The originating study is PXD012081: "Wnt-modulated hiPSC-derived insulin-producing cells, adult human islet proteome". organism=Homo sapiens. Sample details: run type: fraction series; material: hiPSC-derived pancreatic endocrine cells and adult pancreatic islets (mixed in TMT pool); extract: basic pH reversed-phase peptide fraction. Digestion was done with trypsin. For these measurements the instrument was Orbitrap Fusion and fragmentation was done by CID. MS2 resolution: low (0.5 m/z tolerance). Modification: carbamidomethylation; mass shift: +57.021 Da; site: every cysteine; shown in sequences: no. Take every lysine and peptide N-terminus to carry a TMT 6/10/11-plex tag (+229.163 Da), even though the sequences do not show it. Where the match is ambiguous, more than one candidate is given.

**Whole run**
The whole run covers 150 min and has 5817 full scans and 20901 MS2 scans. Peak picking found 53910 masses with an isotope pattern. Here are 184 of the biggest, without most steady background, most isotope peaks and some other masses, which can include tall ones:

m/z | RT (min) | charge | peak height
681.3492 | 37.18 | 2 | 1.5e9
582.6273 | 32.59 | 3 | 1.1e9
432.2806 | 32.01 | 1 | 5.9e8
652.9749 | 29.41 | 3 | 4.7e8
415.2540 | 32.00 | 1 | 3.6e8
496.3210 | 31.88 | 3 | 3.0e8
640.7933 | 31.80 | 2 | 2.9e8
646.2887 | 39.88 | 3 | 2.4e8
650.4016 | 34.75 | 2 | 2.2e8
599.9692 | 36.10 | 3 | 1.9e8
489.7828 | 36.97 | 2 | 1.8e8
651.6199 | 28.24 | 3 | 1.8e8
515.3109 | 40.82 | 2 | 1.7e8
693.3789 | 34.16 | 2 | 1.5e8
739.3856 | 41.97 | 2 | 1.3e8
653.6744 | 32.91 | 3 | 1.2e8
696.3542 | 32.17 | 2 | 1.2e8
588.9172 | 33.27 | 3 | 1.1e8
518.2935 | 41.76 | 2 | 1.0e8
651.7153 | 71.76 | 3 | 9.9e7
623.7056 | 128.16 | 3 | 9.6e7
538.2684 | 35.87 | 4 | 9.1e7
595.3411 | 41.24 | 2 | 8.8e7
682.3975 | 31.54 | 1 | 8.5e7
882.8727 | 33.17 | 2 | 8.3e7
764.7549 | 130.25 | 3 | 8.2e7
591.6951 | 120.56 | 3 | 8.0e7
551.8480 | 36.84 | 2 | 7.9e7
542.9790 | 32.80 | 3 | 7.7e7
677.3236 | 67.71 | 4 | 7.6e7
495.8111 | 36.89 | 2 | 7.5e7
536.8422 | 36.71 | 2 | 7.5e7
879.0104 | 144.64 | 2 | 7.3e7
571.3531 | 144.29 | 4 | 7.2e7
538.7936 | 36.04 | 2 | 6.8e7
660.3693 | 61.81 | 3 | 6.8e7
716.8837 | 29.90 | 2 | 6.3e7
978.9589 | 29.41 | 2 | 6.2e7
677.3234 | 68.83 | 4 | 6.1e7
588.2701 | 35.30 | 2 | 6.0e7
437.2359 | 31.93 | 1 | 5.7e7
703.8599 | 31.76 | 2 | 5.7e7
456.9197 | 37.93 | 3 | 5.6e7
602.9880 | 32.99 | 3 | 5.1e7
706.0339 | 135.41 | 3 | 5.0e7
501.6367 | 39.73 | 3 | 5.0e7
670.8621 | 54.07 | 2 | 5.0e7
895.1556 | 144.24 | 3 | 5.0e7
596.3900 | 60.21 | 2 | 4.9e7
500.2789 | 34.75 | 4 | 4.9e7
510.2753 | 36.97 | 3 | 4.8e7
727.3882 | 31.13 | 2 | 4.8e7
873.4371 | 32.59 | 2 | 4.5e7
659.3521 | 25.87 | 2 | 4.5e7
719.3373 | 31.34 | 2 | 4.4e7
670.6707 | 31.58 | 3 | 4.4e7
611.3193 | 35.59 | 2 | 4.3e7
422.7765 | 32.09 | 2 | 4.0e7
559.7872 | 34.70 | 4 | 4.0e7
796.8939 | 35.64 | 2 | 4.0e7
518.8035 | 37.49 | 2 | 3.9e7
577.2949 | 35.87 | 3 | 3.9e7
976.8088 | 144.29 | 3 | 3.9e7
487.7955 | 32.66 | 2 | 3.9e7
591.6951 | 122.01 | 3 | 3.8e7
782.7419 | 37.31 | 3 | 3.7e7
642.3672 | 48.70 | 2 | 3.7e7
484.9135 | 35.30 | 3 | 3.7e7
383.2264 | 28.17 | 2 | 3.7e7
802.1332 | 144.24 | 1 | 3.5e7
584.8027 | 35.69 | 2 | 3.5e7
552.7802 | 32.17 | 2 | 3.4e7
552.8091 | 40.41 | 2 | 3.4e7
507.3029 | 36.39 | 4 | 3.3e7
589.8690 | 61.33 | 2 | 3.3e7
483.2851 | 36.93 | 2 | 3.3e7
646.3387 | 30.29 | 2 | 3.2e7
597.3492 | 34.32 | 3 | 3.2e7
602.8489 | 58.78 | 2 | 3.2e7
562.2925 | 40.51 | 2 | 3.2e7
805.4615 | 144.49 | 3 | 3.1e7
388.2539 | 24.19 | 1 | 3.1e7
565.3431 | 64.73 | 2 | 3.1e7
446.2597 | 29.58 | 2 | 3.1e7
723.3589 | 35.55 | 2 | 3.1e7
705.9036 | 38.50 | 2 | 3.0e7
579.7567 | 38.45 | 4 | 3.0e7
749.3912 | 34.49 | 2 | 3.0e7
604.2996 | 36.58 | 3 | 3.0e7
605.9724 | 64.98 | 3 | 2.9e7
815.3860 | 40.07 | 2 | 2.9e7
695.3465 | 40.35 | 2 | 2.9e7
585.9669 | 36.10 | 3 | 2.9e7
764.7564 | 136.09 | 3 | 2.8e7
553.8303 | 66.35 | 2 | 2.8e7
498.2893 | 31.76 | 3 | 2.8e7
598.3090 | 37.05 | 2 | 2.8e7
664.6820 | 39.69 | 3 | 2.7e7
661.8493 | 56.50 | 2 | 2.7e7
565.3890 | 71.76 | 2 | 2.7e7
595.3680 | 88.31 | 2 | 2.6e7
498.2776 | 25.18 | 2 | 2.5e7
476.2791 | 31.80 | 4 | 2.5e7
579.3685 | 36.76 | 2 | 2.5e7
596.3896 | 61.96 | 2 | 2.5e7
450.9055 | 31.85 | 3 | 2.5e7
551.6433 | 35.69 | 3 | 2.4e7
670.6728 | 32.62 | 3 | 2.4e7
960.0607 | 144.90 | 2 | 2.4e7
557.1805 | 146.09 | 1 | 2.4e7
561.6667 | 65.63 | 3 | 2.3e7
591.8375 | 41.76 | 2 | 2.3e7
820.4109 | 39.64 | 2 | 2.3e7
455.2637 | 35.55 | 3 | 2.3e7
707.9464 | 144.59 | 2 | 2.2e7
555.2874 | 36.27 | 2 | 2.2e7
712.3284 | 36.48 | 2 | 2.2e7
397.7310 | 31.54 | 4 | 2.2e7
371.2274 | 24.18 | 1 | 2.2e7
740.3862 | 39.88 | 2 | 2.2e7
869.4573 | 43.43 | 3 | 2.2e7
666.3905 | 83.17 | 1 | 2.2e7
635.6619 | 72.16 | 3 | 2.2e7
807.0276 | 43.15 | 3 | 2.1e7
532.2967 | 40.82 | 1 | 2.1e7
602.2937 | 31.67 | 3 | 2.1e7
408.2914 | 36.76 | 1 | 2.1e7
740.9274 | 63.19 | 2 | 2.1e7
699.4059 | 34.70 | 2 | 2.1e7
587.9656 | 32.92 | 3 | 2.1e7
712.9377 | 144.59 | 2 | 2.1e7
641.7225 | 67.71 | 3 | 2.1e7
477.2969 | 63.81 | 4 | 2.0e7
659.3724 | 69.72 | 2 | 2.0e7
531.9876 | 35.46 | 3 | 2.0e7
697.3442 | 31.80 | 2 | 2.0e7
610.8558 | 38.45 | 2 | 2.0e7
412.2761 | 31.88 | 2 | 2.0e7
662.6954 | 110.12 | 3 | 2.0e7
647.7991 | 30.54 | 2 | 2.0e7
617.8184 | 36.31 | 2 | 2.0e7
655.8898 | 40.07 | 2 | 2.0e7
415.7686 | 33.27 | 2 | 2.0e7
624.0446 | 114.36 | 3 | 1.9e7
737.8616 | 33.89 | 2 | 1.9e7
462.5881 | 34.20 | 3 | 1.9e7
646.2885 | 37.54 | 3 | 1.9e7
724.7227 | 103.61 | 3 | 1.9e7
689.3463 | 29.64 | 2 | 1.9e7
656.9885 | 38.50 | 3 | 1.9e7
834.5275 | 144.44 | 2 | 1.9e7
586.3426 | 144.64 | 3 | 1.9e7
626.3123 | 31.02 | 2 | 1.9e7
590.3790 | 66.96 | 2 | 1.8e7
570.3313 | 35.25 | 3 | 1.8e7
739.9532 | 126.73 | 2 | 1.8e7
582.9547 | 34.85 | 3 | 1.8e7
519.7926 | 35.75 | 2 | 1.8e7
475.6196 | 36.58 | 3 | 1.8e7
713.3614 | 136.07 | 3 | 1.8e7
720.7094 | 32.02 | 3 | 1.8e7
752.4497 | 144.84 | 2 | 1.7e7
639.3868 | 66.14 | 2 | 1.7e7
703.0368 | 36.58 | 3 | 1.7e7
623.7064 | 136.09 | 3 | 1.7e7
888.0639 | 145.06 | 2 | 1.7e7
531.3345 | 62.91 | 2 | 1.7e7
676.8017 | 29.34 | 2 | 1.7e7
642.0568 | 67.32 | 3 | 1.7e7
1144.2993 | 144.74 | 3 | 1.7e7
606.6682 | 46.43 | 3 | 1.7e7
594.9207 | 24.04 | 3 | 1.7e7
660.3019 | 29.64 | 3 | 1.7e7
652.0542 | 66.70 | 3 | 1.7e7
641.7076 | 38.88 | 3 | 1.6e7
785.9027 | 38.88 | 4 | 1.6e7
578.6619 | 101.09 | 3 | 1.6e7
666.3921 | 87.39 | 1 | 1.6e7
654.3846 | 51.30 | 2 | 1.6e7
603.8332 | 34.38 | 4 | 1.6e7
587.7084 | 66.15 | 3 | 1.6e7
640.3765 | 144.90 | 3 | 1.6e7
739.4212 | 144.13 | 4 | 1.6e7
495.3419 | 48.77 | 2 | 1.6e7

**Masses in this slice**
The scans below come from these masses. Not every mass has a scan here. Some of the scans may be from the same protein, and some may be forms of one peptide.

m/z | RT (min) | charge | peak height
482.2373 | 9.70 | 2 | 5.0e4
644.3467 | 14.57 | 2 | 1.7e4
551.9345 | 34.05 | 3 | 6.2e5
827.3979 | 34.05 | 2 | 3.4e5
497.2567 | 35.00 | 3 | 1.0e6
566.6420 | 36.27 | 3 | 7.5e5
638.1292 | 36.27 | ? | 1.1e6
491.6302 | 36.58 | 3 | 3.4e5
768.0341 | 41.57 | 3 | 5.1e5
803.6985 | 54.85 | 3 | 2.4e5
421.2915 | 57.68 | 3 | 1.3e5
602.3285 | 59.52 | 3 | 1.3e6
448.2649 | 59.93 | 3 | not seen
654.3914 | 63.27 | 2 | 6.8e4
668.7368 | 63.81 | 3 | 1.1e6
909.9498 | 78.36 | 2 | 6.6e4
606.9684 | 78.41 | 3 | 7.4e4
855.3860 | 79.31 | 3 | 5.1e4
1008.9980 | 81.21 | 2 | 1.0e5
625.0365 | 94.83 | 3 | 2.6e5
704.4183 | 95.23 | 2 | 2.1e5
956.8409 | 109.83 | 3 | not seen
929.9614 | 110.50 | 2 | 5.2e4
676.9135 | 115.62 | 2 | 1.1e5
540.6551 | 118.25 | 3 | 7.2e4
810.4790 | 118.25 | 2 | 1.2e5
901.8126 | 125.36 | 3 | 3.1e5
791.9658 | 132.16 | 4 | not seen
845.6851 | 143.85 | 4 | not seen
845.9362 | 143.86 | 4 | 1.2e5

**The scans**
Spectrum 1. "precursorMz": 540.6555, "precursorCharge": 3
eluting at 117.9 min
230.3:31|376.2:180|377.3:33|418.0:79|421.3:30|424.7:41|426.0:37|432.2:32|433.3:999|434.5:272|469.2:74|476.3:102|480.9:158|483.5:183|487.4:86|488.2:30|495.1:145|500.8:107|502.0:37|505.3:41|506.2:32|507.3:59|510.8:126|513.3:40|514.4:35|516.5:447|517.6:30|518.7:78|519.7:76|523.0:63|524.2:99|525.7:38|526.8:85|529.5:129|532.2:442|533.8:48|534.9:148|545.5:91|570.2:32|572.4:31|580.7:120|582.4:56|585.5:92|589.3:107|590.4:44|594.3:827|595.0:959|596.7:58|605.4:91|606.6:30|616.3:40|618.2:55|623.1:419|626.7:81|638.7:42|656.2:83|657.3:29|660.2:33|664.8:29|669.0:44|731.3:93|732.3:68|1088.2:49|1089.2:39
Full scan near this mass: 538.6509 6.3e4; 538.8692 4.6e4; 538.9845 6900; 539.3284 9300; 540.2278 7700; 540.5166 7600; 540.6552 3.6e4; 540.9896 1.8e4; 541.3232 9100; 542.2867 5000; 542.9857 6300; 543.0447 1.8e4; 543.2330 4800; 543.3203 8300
Interpreted peaks:
376.2 → y1 +K
433.3 → y2 +G
532.2 → y3 +V
589.3 → y4 +G
505.3 → b3 +AGF
618.2 → b4 +L
731.3 → b5 +I
480.9 → b8++ +GDG
516.5 → b9++ +A
594.3 → b11++ +GV
623.1 → b12++ +G
572.4 → y4-NH3
585.5 → b11-H2O++
534.9 → prec-H2O+++
377.3 → y1 13C
434.5 → y2 13C
590.4 → y4 13C
Candidates, best first:
- AGFLIGDGAGVGK (99%)

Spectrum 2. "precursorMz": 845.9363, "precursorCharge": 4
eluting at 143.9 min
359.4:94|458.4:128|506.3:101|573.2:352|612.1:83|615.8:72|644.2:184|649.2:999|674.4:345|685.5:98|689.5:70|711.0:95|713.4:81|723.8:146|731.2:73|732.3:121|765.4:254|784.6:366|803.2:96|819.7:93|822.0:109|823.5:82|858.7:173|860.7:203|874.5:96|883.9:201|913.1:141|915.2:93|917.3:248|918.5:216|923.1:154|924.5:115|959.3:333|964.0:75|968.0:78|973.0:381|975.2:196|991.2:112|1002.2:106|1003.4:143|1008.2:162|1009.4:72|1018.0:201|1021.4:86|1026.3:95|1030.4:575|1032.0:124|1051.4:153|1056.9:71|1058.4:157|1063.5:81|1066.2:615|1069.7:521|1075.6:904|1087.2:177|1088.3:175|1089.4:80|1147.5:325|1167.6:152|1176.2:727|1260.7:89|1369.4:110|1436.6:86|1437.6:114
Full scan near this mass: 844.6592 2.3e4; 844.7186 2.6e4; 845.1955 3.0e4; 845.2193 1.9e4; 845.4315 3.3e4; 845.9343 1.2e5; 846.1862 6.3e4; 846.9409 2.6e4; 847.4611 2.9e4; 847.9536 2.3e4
Interpreted peaks:
506.3 → y4
732.3 → y6 +PE
858.7 → y12++
573.2 → y12+++
615.8 → y13+++ +E
973.0 → y14++ +V
649.2 → y14+++
1066.2 → y16++ +AD
711.0 → y16+++
1147.5 → y17++ +Y
765.4 → y17+++
1176.2 → y18++ +G
784.6 → y18+++
1369.4 → y22++
913.1 → y22+++
975.2 → y23+++ +W
1008.2 → y24+++ +V
644.2 → b3 +EVW
731.2 → b4 +S
917.3 → b6 +EG
1087.2 → b8 +LG
1436.6 → b11 +YAD
1018.0 → b16++
1069.7 → b24+++
964.0 → y14-H2O++
1056.9 → y16-H2O++
883.9 → b19+++ or y21+++
959.3 → b21+++ or b15-H2O++
1030.4 → b7 or y15++
Candidates, best first:
- EVWSEGLGYADVEN[Deamidated]RVPCKPETVMR (70%)
- EVWSEGLGYADVENRVPCKPETVMR isolated at M+1 (20%)

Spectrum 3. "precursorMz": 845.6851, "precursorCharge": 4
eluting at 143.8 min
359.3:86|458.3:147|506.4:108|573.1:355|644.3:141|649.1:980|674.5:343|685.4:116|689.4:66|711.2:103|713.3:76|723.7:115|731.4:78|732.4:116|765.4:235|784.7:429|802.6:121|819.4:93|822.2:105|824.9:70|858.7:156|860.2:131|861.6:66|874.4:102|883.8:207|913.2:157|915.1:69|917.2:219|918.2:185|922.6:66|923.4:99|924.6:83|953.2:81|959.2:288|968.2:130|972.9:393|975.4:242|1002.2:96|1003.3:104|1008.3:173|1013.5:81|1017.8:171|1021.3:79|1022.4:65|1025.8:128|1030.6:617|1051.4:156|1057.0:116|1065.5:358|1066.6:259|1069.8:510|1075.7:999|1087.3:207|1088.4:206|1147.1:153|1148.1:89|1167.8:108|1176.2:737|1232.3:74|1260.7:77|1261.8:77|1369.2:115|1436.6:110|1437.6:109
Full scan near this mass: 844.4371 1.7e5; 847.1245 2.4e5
Interpreted peaks:
732.4 → y6
858.7 → y12++
923.4 → y13++ +E
972.9 → y14++ +V
1065.5 → y16++ +AD
1147.1 → y17++ +Y
1260.7 → y20++ +GLG
644.3 → b3 +EVW
731.4 → b4 +S
860.2 → b5 +E
917.2 → b6 +G
1087.3 → b8 +LG
1436.6 → b11 +YAD
968.2 → b15++
1017.8 → b16++ +V
713.3 → b4-H2O
883.8 → y21+++ or b19+++
Candidates, best first:
- EVWSEGLGYADVENRVPCKPETVMR (99%)

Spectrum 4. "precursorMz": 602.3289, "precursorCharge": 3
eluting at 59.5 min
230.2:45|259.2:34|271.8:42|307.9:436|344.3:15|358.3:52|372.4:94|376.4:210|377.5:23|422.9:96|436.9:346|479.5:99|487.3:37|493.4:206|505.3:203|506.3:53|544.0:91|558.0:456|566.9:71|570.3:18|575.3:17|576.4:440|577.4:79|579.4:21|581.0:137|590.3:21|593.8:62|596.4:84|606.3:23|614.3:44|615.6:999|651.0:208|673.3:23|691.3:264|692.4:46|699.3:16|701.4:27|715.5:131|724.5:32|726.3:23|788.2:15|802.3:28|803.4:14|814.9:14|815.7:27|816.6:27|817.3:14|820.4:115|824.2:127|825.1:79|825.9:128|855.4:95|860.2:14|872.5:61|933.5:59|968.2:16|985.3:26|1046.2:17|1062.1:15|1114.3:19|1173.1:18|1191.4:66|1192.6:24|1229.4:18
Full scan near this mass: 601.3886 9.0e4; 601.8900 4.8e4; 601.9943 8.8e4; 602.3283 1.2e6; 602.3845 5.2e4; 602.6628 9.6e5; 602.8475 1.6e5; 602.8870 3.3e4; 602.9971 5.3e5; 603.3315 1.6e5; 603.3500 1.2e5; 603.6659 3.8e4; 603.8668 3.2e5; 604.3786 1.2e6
Interpreted peaks:
376.4 → y1 +K
505.3 → y2 +E
576.4 → y3 +A
691.3 → y4 +D
820.4 → y5 +E
933.5 → y6 +L
614.3 → b3 +RLD
307.9 → b3++
372.4 → b4++ +E
872.5 → b5 +E
436.9 → b5++
493.4 → b6++ +L
558.0 → b7++ +E
615.6 → b8++ +D
651.0 → b9++ +A
487.3 → y2-H2O
673.3 → y4-H2O
701.4 → y10-H2O++
855.4 → b5-NH3
606.3 → b8-H2O++
715.5 → b10++ or a4
377.5 → y1 13C
506.3 → y2 13C
577.4 → y3 13C
692.4 → y4 13C
Candidates, best first:
- RLDEELEDAEK (99%)

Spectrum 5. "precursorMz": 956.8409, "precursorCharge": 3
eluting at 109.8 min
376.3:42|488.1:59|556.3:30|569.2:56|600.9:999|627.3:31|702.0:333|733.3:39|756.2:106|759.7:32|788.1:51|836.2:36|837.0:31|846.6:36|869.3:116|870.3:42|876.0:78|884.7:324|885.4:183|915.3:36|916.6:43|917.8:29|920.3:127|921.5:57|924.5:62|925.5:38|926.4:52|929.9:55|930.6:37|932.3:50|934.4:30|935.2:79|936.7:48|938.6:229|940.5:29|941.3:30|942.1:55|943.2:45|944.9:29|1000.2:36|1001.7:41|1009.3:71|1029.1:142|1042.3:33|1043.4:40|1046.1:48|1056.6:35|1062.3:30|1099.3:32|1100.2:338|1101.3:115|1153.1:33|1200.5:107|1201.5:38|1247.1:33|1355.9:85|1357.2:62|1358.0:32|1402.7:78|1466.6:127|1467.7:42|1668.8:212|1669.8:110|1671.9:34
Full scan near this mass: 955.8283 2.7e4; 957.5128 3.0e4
Interpreted peaks:
376.3 → y1 +K
733.3 → y2 +K
846.6 → y3 +L
1200.5 → y6 +PEQ
600.9 → y6++
1402.7 → y8 +SD
702.0 → y8++
788.1 → y10++ +GN[Deamidated]
1671.9 → y11 +P
884.7 → y12++ +P
920.3 → y13++ +A
556.3 → b2 +YY
627.3 → b3 +A
756.2 → b4 +E
869.3 → b5 +L
1029.1 → b6 +C
1100.2 → b7 +A
1466.6 → b11
1668.8 → b13 +SD
1247.1 → b18++
938.6 → b15-H2O++
870.3 → b5 13C
1101.3 → b7 13C
1201.5 → y6 13C
1467.7 → b11 13C
1669.8 → b13 13C
Candidates, best first:
- YYAELCAPPGN[Deamidated]SDPEQLKK (99%)

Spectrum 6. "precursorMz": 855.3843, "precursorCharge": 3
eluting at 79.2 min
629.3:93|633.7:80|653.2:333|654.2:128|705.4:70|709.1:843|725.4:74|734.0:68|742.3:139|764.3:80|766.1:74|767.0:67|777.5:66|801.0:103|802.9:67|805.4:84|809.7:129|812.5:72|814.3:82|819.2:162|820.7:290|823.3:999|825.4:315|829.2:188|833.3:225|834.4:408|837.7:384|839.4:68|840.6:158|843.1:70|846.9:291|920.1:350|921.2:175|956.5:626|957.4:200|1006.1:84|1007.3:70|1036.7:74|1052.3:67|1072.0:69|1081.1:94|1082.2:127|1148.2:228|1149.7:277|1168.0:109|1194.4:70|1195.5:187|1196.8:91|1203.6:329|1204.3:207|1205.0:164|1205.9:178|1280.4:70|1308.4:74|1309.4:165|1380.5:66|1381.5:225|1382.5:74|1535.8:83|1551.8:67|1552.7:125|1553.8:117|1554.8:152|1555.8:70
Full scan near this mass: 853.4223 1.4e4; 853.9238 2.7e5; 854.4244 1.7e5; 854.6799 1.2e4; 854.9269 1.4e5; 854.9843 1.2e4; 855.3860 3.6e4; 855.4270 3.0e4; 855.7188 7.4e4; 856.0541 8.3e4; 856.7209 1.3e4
Interpreted peaks:
653.2 → y5
709.1 → y9++
766.1 → y10++ +D
823.3 → y11++ +L
1052.3 → y15++
734.0 → b5
920.1 → b7 +AD
1148.2 → b9 +LD
833.3 → b11++ +KC
956.5 → b13++ +MD
1072.0 → b15++ +CA
1195.5 → b17++ +SC
654.2 → y5 13C
921.2 → b7 13C
Candidates, best first:
- GSSWSADLDKCMDCASCR (99%)

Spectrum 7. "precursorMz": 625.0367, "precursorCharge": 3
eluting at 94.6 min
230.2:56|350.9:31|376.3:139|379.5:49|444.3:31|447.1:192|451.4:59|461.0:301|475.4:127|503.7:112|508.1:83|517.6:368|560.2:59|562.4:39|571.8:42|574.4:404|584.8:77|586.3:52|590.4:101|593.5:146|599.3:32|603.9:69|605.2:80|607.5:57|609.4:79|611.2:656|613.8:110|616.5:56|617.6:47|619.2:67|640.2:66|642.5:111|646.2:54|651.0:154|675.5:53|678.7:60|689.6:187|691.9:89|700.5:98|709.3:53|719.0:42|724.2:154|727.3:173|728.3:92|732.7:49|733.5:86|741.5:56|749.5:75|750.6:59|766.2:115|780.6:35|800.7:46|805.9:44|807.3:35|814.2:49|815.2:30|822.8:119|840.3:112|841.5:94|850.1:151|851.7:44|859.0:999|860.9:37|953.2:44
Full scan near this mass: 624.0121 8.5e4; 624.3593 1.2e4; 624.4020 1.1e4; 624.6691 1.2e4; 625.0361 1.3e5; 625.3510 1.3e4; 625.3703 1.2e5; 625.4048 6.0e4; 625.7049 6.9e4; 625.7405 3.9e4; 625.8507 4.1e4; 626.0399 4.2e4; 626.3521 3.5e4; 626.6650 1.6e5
Interpreted peaks:
640.2 → y6
727.3 → y7 +S
840.3 → y8 +I
766.2 → y12++
700.5 → b2 +LK
461.0 → b4++ +GY
517.6 → b5++ +L
574.4 → b6++ +I
689.6 → b9++ +SGS
850.1 → b12++ +SYA
724.2 → b10-H2O++ or b10-NH3++
728.3 → y7 13C
Candidates, best first:
- LKGYLISGSSYAR (99%)

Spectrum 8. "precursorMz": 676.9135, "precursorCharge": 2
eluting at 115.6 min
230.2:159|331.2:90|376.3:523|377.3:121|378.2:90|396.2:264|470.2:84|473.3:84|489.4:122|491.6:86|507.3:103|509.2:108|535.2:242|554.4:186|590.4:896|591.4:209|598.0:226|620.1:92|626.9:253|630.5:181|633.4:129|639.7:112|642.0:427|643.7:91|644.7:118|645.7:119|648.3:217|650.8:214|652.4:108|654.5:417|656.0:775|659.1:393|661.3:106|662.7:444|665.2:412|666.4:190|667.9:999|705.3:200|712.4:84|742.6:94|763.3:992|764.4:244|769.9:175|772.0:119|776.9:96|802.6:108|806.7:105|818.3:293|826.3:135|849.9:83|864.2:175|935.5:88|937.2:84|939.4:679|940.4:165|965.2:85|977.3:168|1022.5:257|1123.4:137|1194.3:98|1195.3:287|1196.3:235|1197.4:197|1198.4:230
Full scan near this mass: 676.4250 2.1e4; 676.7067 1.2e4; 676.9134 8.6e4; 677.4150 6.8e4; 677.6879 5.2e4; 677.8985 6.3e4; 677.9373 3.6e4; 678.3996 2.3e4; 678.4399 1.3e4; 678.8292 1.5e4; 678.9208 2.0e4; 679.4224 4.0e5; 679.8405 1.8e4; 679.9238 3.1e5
Interpreted peaks:
376.3 → y1 +K
489.4 → y2 +L
590.4 → y3 +T
705.3 → y4 +D
818.3 → y5 +L
1022.5 → y7 +GF
331.2 → b1 +T
535.2 → b3 +GF
648.3 → b4 +L
763.3 → b5 +D
507.3 → a3
667.9 → prec-H2O++
377.3 → y1 13C
591.4 → y3 13C
764.4 → b5 13C
Candidates, best first:
- TGFLDTLK (99%)

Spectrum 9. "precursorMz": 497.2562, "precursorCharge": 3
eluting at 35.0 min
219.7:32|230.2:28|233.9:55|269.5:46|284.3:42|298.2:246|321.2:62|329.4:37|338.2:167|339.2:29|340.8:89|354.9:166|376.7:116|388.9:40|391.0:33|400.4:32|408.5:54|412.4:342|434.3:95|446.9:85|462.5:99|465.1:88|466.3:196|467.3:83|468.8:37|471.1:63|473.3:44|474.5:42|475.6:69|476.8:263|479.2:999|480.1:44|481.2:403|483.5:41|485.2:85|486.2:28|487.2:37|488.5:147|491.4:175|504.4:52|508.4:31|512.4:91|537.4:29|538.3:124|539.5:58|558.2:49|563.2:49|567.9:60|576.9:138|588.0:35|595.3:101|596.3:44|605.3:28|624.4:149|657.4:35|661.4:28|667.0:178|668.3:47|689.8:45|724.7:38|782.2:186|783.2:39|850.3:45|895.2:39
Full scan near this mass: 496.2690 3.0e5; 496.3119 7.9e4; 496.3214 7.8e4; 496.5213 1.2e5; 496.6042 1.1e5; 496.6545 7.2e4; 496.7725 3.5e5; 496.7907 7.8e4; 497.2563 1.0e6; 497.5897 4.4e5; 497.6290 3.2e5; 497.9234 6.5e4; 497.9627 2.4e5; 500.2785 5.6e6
Interpreted peaks:
338.2 → y2 +YR
538.3 → y4 +AE
782.2 → y6 +DE
329.4 → b1 +V
466.3 → b2 +H
595.3 → b3 +E
298.2 → b3++
354.9 → b4++ +L
412.4 → b5++ +D
476.8 → b6++ +E
512.4 → b7++ +A
576.9 → b8++ +E
491.4 → prec-H2O+++
596.3 → b3 13C
783.2 → y6 13C
Candidates, best first:
- VHELDEAEYR (99%)

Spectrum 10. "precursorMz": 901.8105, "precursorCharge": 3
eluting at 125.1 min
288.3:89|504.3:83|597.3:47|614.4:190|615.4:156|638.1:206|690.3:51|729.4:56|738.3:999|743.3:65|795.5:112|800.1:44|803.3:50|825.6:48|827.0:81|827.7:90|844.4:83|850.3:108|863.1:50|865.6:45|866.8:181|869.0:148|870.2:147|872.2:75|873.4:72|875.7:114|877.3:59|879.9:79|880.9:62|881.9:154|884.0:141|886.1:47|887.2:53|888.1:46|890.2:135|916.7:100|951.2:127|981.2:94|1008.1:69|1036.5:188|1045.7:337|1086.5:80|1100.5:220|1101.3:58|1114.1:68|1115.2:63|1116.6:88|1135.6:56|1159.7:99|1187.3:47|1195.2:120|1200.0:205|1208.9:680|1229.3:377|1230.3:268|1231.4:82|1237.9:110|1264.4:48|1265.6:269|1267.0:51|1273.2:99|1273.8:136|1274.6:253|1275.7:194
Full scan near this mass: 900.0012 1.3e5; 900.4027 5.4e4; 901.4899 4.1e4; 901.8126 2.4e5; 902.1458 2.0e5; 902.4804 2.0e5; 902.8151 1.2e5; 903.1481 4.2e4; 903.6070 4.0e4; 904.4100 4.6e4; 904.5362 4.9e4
Against scan 4, this peptide measures about 898.44 Da heavier. The peaks in common include that scan's b3. Shifted by that mass, divided by the ion's charge: scan 4's b9++ to 1100.5 (b15++ here), y1 to 1274.6 (y9 here).
Interpreted peaks:
288.3 → y2 +IR
504.3 → y4 +SE
690.3 → y6 +GE
803.3 → y7 +L
1274.6 → y9 +KN
638.1 → y9++
738.3 → y11++ +AE
795.5 → y12++ +D
916.7 → y14++ +LE
981.2 → y15++ +E
1045.7 → y16++ +E
1159.7 → y18++ +LD
614.4 → b3 +RLD
743.3 → b4 +E
1229.3 → b8
951.2 → b12++
1100.5 → b15++ +LGE
1208.9 → b17++ +SE
1265.6 → b18++ +I
597.3 → b3-NH3
1086.5 → a7
1036.5 → y16-H2O++ or b14++
1230.3 → b8 13C
1275.7 → y9 13C
Candidates, best first:
- RLDEELEDAEKNLGESEIR (99%)

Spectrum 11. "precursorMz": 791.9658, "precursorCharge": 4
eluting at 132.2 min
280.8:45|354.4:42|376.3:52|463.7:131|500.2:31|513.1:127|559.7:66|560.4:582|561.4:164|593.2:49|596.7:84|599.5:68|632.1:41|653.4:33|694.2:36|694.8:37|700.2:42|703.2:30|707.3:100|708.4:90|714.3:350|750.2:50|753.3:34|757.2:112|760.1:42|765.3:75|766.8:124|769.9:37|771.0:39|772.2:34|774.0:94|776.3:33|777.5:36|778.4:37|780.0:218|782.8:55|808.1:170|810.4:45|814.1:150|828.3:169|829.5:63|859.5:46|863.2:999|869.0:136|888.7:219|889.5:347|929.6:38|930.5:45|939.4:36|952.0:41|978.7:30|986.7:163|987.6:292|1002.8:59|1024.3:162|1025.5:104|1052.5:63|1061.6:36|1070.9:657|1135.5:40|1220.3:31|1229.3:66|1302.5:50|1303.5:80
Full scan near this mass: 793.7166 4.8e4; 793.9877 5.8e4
Interpreted peaks:
376.3 → y1 +K
560.4 → y3 +PS
707.3 → y4 +F
808.1 → y5 +T
596.7 → y9++
930.5 → y13++
1070.9 → y16++ +PLA
714.3 → y16+++
780.0 → y18+++ +PV
500.2 → b3 +AQA
700.2 → b5 +VT
828.3 → b6 +Q
1024.3 → b8 +PV
889.5 → b13++
987.6 → b15++ +PV
1135.5 → b18++ +PAQ
810.4 → b6-H2O
561.4 → y3 13C
829.5 → b6 13C
Candidates, best first:
- AQAVTQPVPLAN[Deamidated]KPVPAQSTFPSK (70%)
- AQAVTQPVPLANKPVPAQSTFPSK isolated at M+1 (25%)

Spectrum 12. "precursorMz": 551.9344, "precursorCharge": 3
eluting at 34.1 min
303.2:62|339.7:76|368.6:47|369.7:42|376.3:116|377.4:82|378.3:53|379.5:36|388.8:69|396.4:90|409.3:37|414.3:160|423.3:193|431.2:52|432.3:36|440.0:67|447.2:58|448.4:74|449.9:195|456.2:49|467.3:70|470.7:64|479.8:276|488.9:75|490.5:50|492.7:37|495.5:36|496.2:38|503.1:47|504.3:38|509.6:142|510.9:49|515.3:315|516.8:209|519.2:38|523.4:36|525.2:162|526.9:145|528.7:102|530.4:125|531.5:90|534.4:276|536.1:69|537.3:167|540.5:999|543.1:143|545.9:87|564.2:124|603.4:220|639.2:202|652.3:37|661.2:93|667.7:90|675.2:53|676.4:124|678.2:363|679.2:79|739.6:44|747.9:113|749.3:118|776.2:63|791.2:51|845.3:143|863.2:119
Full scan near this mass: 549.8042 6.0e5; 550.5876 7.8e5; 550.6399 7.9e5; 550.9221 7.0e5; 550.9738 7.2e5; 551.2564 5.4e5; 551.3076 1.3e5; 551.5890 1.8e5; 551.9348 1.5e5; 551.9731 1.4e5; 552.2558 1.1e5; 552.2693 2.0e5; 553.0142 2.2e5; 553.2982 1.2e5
Interpreted peaks:
449.9 → y3 +M[Oxidation]QR
564.2 → y4 +N
678.2 → y5 +N
791.2 → y6 +L
396.4 → y6++
503.1 → b2 +LC
675.2 → b4 +GD
776.2 → b5 +T
863.2 → b6 +S
676.4 → b10++
845.3 → b6-H2O
679.2 → y5 13C
Candidates, best first:
- LCGDTSLNNM[Oxidation]QR (99%)

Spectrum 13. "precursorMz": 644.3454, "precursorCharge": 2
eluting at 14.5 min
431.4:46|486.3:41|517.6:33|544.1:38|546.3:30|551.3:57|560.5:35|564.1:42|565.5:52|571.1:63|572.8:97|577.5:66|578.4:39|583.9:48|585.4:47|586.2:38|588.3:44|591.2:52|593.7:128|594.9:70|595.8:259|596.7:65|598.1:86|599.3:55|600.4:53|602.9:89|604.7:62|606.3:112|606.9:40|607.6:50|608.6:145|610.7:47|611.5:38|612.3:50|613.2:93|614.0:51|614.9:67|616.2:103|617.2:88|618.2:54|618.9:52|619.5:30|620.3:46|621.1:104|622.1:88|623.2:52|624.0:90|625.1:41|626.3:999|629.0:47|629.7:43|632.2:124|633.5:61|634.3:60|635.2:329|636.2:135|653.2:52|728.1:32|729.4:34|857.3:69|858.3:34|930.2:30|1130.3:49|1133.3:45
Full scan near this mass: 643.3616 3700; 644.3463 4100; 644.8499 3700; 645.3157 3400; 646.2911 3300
Interpreted peaks:
431.4 → y3 +QQR
486.3 → b2 +QQ
598.1 → b3-NH3
635.2 → prec-H2O++
Candidates, best first:
- QQELEQQR (90%)

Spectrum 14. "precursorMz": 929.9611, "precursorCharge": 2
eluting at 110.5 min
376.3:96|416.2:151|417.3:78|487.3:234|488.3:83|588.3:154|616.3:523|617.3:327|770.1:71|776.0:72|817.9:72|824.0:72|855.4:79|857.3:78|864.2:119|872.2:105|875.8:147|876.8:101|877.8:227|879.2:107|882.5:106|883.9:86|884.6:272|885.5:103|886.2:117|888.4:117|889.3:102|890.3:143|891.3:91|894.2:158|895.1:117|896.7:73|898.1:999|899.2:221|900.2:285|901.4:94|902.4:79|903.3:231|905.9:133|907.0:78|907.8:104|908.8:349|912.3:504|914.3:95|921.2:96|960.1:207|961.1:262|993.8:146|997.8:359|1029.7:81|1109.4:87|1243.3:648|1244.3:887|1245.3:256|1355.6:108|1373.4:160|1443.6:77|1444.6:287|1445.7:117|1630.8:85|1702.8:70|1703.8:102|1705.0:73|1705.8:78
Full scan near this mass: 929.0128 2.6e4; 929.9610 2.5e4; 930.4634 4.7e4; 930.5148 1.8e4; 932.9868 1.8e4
Interpreted peaks:
1243.3 → y11
1443.6 → y13 +AE
416.2 → b1 +W
487.3 → b2 +A
616.3 → b3 +E
770.1 → b5 +PG
1109.4 → b8 +EPI
588.3 → a3
488.3 → b2 13C
Candidates, best first:
- WAEPGEPICVVCGR (90%)

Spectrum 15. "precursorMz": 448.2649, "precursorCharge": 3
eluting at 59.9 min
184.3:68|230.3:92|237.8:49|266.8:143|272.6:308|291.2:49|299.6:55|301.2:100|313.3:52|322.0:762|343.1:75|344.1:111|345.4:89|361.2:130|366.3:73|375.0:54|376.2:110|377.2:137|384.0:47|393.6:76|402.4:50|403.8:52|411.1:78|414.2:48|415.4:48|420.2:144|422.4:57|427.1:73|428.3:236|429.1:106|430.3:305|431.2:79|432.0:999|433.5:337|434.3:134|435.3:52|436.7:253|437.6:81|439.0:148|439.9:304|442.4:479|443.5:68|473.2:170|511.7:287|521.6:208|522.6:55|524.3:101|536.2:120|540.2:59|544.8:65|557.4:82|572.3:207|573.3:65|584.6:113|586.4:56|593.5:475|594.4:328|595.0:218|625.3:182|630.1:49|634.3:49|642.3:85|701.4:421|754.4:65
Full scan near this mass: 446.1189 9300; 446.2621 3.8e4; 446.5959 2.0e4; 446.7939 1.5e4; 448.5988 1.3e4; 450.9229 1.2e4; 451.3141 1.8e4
Interpreted peaks:
428.3 → y3 +RPR
642.3 → y5 +TL
322.0 → y5++
473.2 → b2 +GW
572.3 → b3 +V
701.4 → b4 +E
536.2 → b7++ +TLR
524.3 → y4-NH3
754.4 → y6-NH3
442.4 → prec-H2O+++
573.3 → b3 13C
Candidates, best first:
- GWVETLRPR (99%)

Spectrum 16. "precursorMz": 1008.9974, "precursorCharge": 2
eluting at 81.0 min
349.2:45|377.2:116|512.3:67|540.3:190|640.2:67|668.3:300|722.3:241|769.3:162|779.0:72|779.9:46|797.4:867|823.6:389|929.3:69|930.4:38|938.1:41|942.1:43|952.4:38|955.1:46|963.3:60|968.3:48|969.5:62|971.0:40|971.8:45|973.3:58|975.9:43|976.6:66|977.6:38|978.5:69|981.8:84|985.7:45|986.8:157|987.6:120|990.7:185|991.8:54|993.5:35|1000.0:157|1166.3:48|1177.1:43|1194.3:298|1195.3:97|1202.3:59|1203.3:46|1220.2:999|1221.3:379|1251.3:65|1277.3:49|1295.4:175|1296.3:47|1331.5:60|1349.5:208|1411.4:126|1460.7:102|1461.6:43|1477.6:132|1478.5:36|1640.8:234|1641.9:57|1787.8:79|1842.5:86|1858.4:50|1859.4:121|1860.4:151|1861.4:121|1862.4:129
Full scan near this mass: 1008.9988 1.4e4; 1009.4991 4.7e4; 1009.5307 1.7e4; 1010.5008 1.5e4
Interpreted peaks:
722.3 → y6
823.6 → y7 +T
952.4 → y8 +E
1220.2 → y11 +PNG
1349.5 → y12 +E
1477.6 → y13 +Q
1640.8 → y14 +Y
377.2 → b1 +F
540.3 → b2 +Y
668.3 → b3 +Q
797.4 → b4 +E
1194.3 → b8
1295.4 → b9 +T
1331.5 → y12-H2O
1460.7 → y13-NH3
349.2 → a1
512.3 → a2
640.2 → a3
769.3 → a4
1000.0 → prec-H2O++
1195.3 → b8 13C
1221.3 → y11 13C
1296.3 → b9 13C
1478.5 → y13 13C
1641.9 → y14 13C
Candidates, best first:
- FYQEPNGETPSSLYR (99%)

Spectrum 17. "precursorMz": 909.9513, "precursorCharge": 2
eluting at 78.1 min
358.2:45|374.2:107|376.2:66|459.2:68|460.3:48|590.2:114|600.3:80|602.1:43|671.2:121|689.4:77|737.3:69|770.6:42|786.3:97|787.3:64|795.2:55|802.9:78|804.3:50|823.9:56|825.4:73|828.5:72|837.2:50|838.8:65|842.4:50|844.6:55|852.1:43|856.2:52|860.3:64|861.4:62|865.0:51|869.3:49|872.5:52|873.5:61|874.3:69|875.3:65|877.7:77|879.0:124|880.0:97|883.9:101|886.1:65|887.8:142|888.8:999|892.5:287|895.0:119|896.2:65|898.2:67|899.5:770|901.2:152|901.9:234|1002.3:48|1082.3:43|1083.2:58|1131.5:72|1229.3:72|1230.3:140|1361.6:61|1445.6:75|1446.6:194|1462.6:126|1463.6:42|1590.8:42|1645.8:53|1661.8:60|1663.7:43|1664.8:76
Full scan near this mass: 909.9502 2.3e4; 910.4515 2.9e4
Interpreted peaks:
374.2 → y3 +AQR
689.4 → y6 +VTD
358.2 → b1 +Q
459.2 → b2 +T
737.3 → b4 +MF
1445.6 → b10
671.2 → y6-H2O
872.5 → a5
590.2 → y5 or b3
901.2 → prec-H2O++
901.9 → prec-NH3++
Candidates, best first:
- QTMFYTEVTDAQR (90%)

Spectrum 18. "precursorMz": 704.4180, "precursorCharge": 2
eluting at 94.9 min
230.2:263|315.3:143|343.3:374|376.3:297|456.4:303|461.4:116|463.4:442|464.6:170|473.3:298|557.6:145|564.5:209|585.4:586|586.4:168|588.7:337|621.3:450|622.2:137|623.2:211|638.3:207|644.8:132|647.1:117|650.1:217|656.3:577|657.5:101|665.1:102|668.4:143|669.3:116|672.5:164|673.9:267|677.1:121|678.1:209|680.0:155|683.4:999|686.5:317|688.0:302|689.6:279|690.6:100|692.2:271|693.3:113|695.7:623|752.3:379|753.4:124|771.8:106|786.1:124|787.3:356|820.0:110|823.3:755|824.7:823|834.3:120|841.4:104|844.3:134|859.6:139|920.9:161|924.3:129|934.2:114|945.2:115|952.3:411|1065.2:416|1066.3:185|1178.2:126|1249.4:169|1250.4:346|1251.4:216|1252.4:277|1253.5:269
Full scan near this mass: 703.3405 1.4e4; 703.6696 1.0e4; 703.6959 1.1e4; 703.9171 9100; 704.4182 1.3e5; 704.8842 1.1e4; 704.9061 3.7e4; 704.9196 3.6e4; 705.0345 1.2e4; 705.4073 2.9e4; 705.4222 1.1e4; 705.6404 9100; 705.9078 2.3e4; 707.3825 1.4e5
Interpreted peaks:
376.3 → y1 +K
463.4 → y2 +S
621.3 → y4 +GT
752.3 → y5 +M
823.3 → y6 +A
952.3 → y7 +E
1065.2 → y8 +L
343.3 → b1 +L
456.4 → b2 +L
585.4 → b3 +E
656.3 → b4 +A
787.3 → b5 +M
844.3 → b6 +G
945.2 → b7 +T
638.3 → b4-H2O
315.3 → a1
695.7 → prec-H2O++
586.4 → b3 13C
622.2 → y4 13C
657.5 → b4 13C
753.4 → y5 13C
1066.3 → y8 13C
Candidates, best first:
- LLEAMGTSK (99%)

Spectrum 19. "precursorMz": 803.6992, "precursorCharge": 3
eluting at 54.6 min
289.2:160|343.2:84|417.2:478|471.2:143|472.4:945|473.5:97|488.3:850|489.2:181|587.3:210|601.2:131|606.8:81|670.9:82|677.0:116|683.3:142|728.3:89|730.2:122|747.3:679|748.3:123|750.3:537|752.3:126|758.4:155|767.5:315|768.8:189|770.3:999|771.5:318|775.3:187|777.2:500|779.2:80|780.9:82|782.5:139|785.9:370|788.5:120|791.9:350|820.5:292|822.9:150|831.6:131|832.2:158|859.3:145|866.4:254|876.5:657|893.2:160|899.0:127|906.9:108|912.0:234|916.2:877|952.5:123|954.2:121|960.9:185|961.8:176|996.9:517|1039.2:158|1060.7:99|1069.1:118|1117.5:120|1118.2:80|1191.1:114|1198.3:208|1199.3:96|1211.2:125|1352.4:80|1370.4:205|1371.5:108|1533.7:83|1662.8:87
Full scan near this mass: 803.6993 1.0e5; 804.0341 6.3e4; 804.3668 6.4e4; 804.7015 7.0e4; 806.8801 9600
Interpreted peaks:
289.2 → y2 +NR
417.2 → y3 +Q
488.3 → y4 +A
587.3 → y5 +V
747.3 → y6 +C
876.5 → y7 +E
1039.2 → y8 +Y
670.9 → y11++ +EGD
728.3 → y12++ +D
820.5 → y14++ +PS
343.2 → b1 +L
472.4 → b2 +E
683.3 → b5 +PGG
770.3 → b6 +S
1370.4 → b12
1533.7 → b13 +Y
767.5 → b13++
1662.8 → b14 +E
832.2 → b14++
996.9 → b17++ +CVA
1118.2 → b19++ +QN
471.2 → y4-NH3
730.2 → y6-NH3
859.3 → y7-NH3
752.3 → b6-H2O
1352.4 → b12-H2O
677.0 → b12-H2O++
758.4 → b13-H2O++
822.9 → b14-H2O++
952.5 → b16-H2O++
912.0 → b15++ or y17-H2O++
473.5 → b2 13C
489.2 → y4 13C
748.3 → y6 13C
771.5 → b6 13C
1371.5 → b12 13C
Candidates, best first:
- LEPGGSPSDEGDYECVAQNR (99%)

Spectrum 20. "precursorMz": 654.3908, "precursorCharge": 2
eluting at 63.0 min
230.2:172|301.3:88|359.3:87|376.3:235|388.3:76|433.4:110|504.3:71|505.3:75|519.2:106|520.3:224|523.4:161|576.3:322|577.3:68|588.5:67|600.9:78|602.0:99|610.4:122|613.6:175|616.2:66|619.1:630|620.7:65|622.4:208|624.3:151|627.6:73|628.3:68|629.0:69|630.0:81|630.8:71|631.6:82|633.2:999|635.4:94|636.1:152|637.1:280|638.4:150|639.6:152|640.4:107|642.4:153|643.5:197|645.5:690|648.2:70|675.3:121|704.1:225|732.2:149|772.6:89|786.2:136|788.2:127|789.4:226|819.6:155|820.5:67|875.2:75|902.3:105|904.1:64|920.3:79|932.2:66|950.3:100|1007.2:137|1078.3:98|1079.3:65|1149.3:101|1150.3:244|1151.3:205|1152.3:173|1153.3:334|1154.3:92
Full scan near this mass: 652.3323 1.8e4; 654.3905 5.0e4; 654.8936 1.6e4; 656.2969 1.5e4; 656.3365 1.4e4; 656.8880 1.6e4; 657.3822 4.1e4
Interpreted peaks:
376.3 → y1 +K
433.4 → y2 +G
520.3 → y3 +S
633.2 → y4 +L
732.2 → y5 +V
789.4 → y6 +G
504.3 → y8++ +SM
301.3 → b1 +A
388.3 → b2 +S
519.2 → b3 +M
576.3 → b4 +G
675.3 → b5 +V
788.2 → b6 +L
875.2 → b7 +S
359.3 → y1-NH3
645.5 → prec-H2O++
577.3 → b4 13C
Candidates, best first:
- ASMGVLSGK (99%)

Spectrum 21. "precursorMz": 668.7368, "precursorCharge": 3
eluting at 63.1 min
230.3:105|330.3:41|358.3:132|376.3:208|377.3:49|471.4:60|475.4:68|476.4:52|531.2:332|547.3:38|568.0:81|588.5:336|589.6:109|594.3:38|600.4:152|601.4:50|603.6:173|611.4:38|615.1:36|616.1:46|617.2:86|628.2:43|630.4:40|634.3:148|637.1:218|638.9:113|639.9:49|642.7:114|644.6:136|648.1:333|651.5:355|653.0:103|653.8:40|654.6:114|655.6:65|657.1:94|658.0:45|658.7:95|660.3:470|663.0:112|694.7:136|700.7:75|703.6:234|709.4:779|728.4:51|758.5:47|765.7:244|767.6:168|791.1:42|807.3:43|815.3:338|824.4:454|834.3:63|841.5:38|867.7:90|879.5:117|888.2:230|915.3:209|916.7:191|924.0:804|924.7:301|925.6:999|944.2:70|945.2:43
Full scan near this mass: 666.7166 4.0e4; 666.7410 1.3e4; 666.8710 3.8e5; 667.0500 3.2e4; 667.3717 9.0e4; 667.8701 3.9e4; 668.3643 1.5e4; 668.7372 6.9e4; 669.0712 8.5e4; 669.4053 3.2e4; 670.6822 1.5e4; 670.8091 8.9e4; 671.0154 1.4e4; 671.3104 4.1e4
Interpreted peaks:
376.3 → y1 +K
475.4 → y2 +V
588.5 → y3 +L
703.6 → y4 +D
531.2 → y5++ +K
638.9 → y7++ +SE
767.6 → y9++ +EQ
824.4 → y10++ +L
358.3 → b1 +Q
471.4 → b2 +L
600.4 → b3 +E
728.4 → b4 +Q
651.5 → b7++ +SEK
765.7 → b9++ +DL
758.5 → y9-H2O++
330.3 → a1
663.0 → prec-H2O+++
377.3 → y1 13C
589.6 → y3 13C
601.4 → b3 13C
Candidates, best first:
- QLEQSEKDLVK (99%)

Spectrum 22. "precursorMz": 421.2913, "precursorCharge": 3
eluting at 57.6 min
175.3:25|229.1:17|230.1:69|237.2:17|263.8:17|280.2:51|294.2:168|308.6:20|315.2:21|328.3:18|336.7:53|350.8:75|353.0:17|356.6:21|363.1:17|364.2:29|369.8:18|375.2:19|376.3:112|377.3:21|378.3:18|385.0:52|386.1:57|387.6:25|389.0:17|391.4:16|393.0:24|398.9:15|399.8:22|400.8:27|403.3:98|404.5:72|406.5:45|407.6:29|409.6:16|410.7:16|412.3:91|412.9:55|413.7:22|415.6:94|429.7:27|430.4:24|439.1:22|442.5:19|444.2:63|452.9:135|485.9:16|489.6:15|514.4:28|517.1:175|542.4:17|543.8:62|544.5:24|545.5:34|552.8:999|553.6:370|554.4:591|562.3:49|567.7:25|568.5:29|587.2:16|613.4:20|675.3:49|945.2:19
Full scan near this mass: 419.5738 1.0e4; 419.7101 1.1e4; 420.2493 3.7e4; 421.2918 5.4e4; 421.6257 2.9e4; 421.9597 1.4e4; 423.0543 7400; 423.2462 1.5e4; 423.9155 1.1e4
Interpreted peaks: none made
Candidates, best first: unidentified

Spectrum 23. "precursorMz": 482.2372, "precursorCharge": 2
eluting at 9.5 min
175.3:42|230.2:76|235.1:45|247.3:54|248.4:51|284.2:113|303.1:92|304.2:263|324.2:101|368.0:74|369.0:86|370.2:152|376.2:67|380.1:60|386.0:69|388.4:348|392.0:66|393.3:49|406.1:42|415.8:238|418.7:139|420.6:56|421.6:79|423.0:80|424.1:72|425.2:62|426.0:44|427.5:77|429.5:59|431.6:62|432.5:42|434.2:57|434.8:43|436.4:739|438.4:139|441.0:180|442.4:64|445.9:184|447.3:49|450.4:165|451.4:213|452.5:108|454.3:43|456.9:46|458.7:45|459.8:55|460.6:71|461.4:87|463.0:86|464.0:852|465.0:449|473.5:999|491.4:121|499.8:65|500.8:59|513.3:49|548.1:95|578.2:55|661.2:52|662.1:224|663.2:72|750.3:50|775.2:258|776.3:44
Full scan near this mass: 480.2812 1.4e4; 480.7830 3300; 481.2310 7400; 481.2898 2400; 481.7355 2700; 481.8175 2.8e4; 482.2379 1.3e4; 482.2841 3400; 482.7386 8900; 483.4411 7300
Interpreted peaks:
175.3 → y1 +R
434.2 → y4 +DGS
491.4 → y5 +G
548.1 → y6 +G
388.4 → a2
473.5 → prec-H2O++
Candidates, best first:
- ADGGDGSR (25%)

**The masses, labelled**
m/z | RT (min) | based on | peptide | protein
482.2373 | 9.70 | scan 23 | ADGGDGSR (only a guess) | CCDC127, if the peptide is right
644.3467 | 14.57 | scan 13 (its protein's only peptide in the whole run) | QQELEQQR | TRIM15 (or a close relative) (rests on one peptide)
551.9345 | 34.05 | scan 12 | LCGDTSLNNM[Oxidation]QR | IPO5
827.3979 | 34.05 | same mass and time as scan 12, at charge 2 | LCGDTSLNNM[Oxidation]QR | IPO5
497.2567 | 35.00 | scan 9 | VHELDEAEYR | PSME1
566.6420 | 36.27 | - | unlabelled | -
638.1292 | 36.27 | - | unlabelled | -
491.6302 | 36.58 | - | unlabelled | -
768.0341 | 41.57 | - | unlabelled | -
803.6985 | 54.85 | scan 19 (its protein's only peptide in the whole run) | LEPGGSPSDEGDYECVAQNR | IGDCC3 (rests on one peptide)
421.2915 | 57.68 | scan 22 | unlabelled | -
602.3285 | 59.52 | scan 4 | RLDEELEDAEK | PSMD6
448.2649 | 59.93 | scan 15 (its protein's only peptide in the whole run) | GWVETLRPR | WNT3A (rests on one peptide)
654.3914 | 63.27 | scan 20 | ASMGVLSGK | TP53BP1
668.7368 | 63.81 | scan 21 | QLEQSEKDLVK | RUFY3
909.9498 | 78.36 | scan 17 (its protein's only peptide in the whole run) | QTMFYTEVTDAQR | NUDT14 (rests on one peptide)
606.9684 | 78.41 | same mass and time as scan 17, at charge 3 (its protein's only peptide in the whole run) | QTMFYTEVTDAQR | NUDT14 (rests on one peptide)
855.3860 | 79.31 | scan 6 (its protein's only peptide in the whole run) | GSSWSADLDKCMDCASCR | TNFRSF12A (rests on one peptide)
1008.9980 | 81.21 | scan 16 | FYQEPNGETPSSLYR | THOC2
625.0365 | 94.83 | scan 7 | LKGYLISGSSYAR | CAND1
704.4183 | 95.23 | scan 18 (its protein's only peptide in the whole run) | LLEAMGTSK | FAM32A (rests on one peptide)
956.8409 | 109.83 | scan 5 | YYAELCAPPGN[Deamidated]SDPEQLKK | PGM2
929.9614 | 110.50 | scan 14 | WAEPGEPICVVCGR | DDX59
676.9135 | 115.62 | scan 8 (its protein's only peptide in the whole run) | TGFLDTLK | CDKN2D (rests on one peptide)
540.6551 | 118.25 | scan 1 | AGFLIGDGAGVGK | SBNO1 (or a close relative)
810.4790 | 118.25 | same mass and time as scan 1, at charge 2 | AGFLIGDGAGVGK | SBNO1 (or a close relative)
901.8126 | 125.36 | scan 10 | RLDEELEDAEKNLGESEIR | PSMD6
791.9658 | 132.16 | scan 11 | AQAVTQPVPLAN[Deamidated]KPVPAQSTFPSK (modification uncertain) | YLPM1
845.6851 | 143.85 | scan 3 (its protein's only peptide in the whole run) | EVWSEGLGYADVENRVPCKPETVMR | LACTB (rests on one peptide)
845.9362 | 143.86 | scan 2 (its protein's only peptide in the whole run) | EVWSEGLGYADVEN[Deamidated]RVPCKPETVMR (modification uncertain) | LACTB (rests on one peptide)

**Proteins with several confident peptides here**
- Scans 4 and 10: 2 peptides of 26S proteasome non-ATPase regulatory subunit 6 (PSMD6, Q15008). These scans cover residues 83-101 of its 389 residues.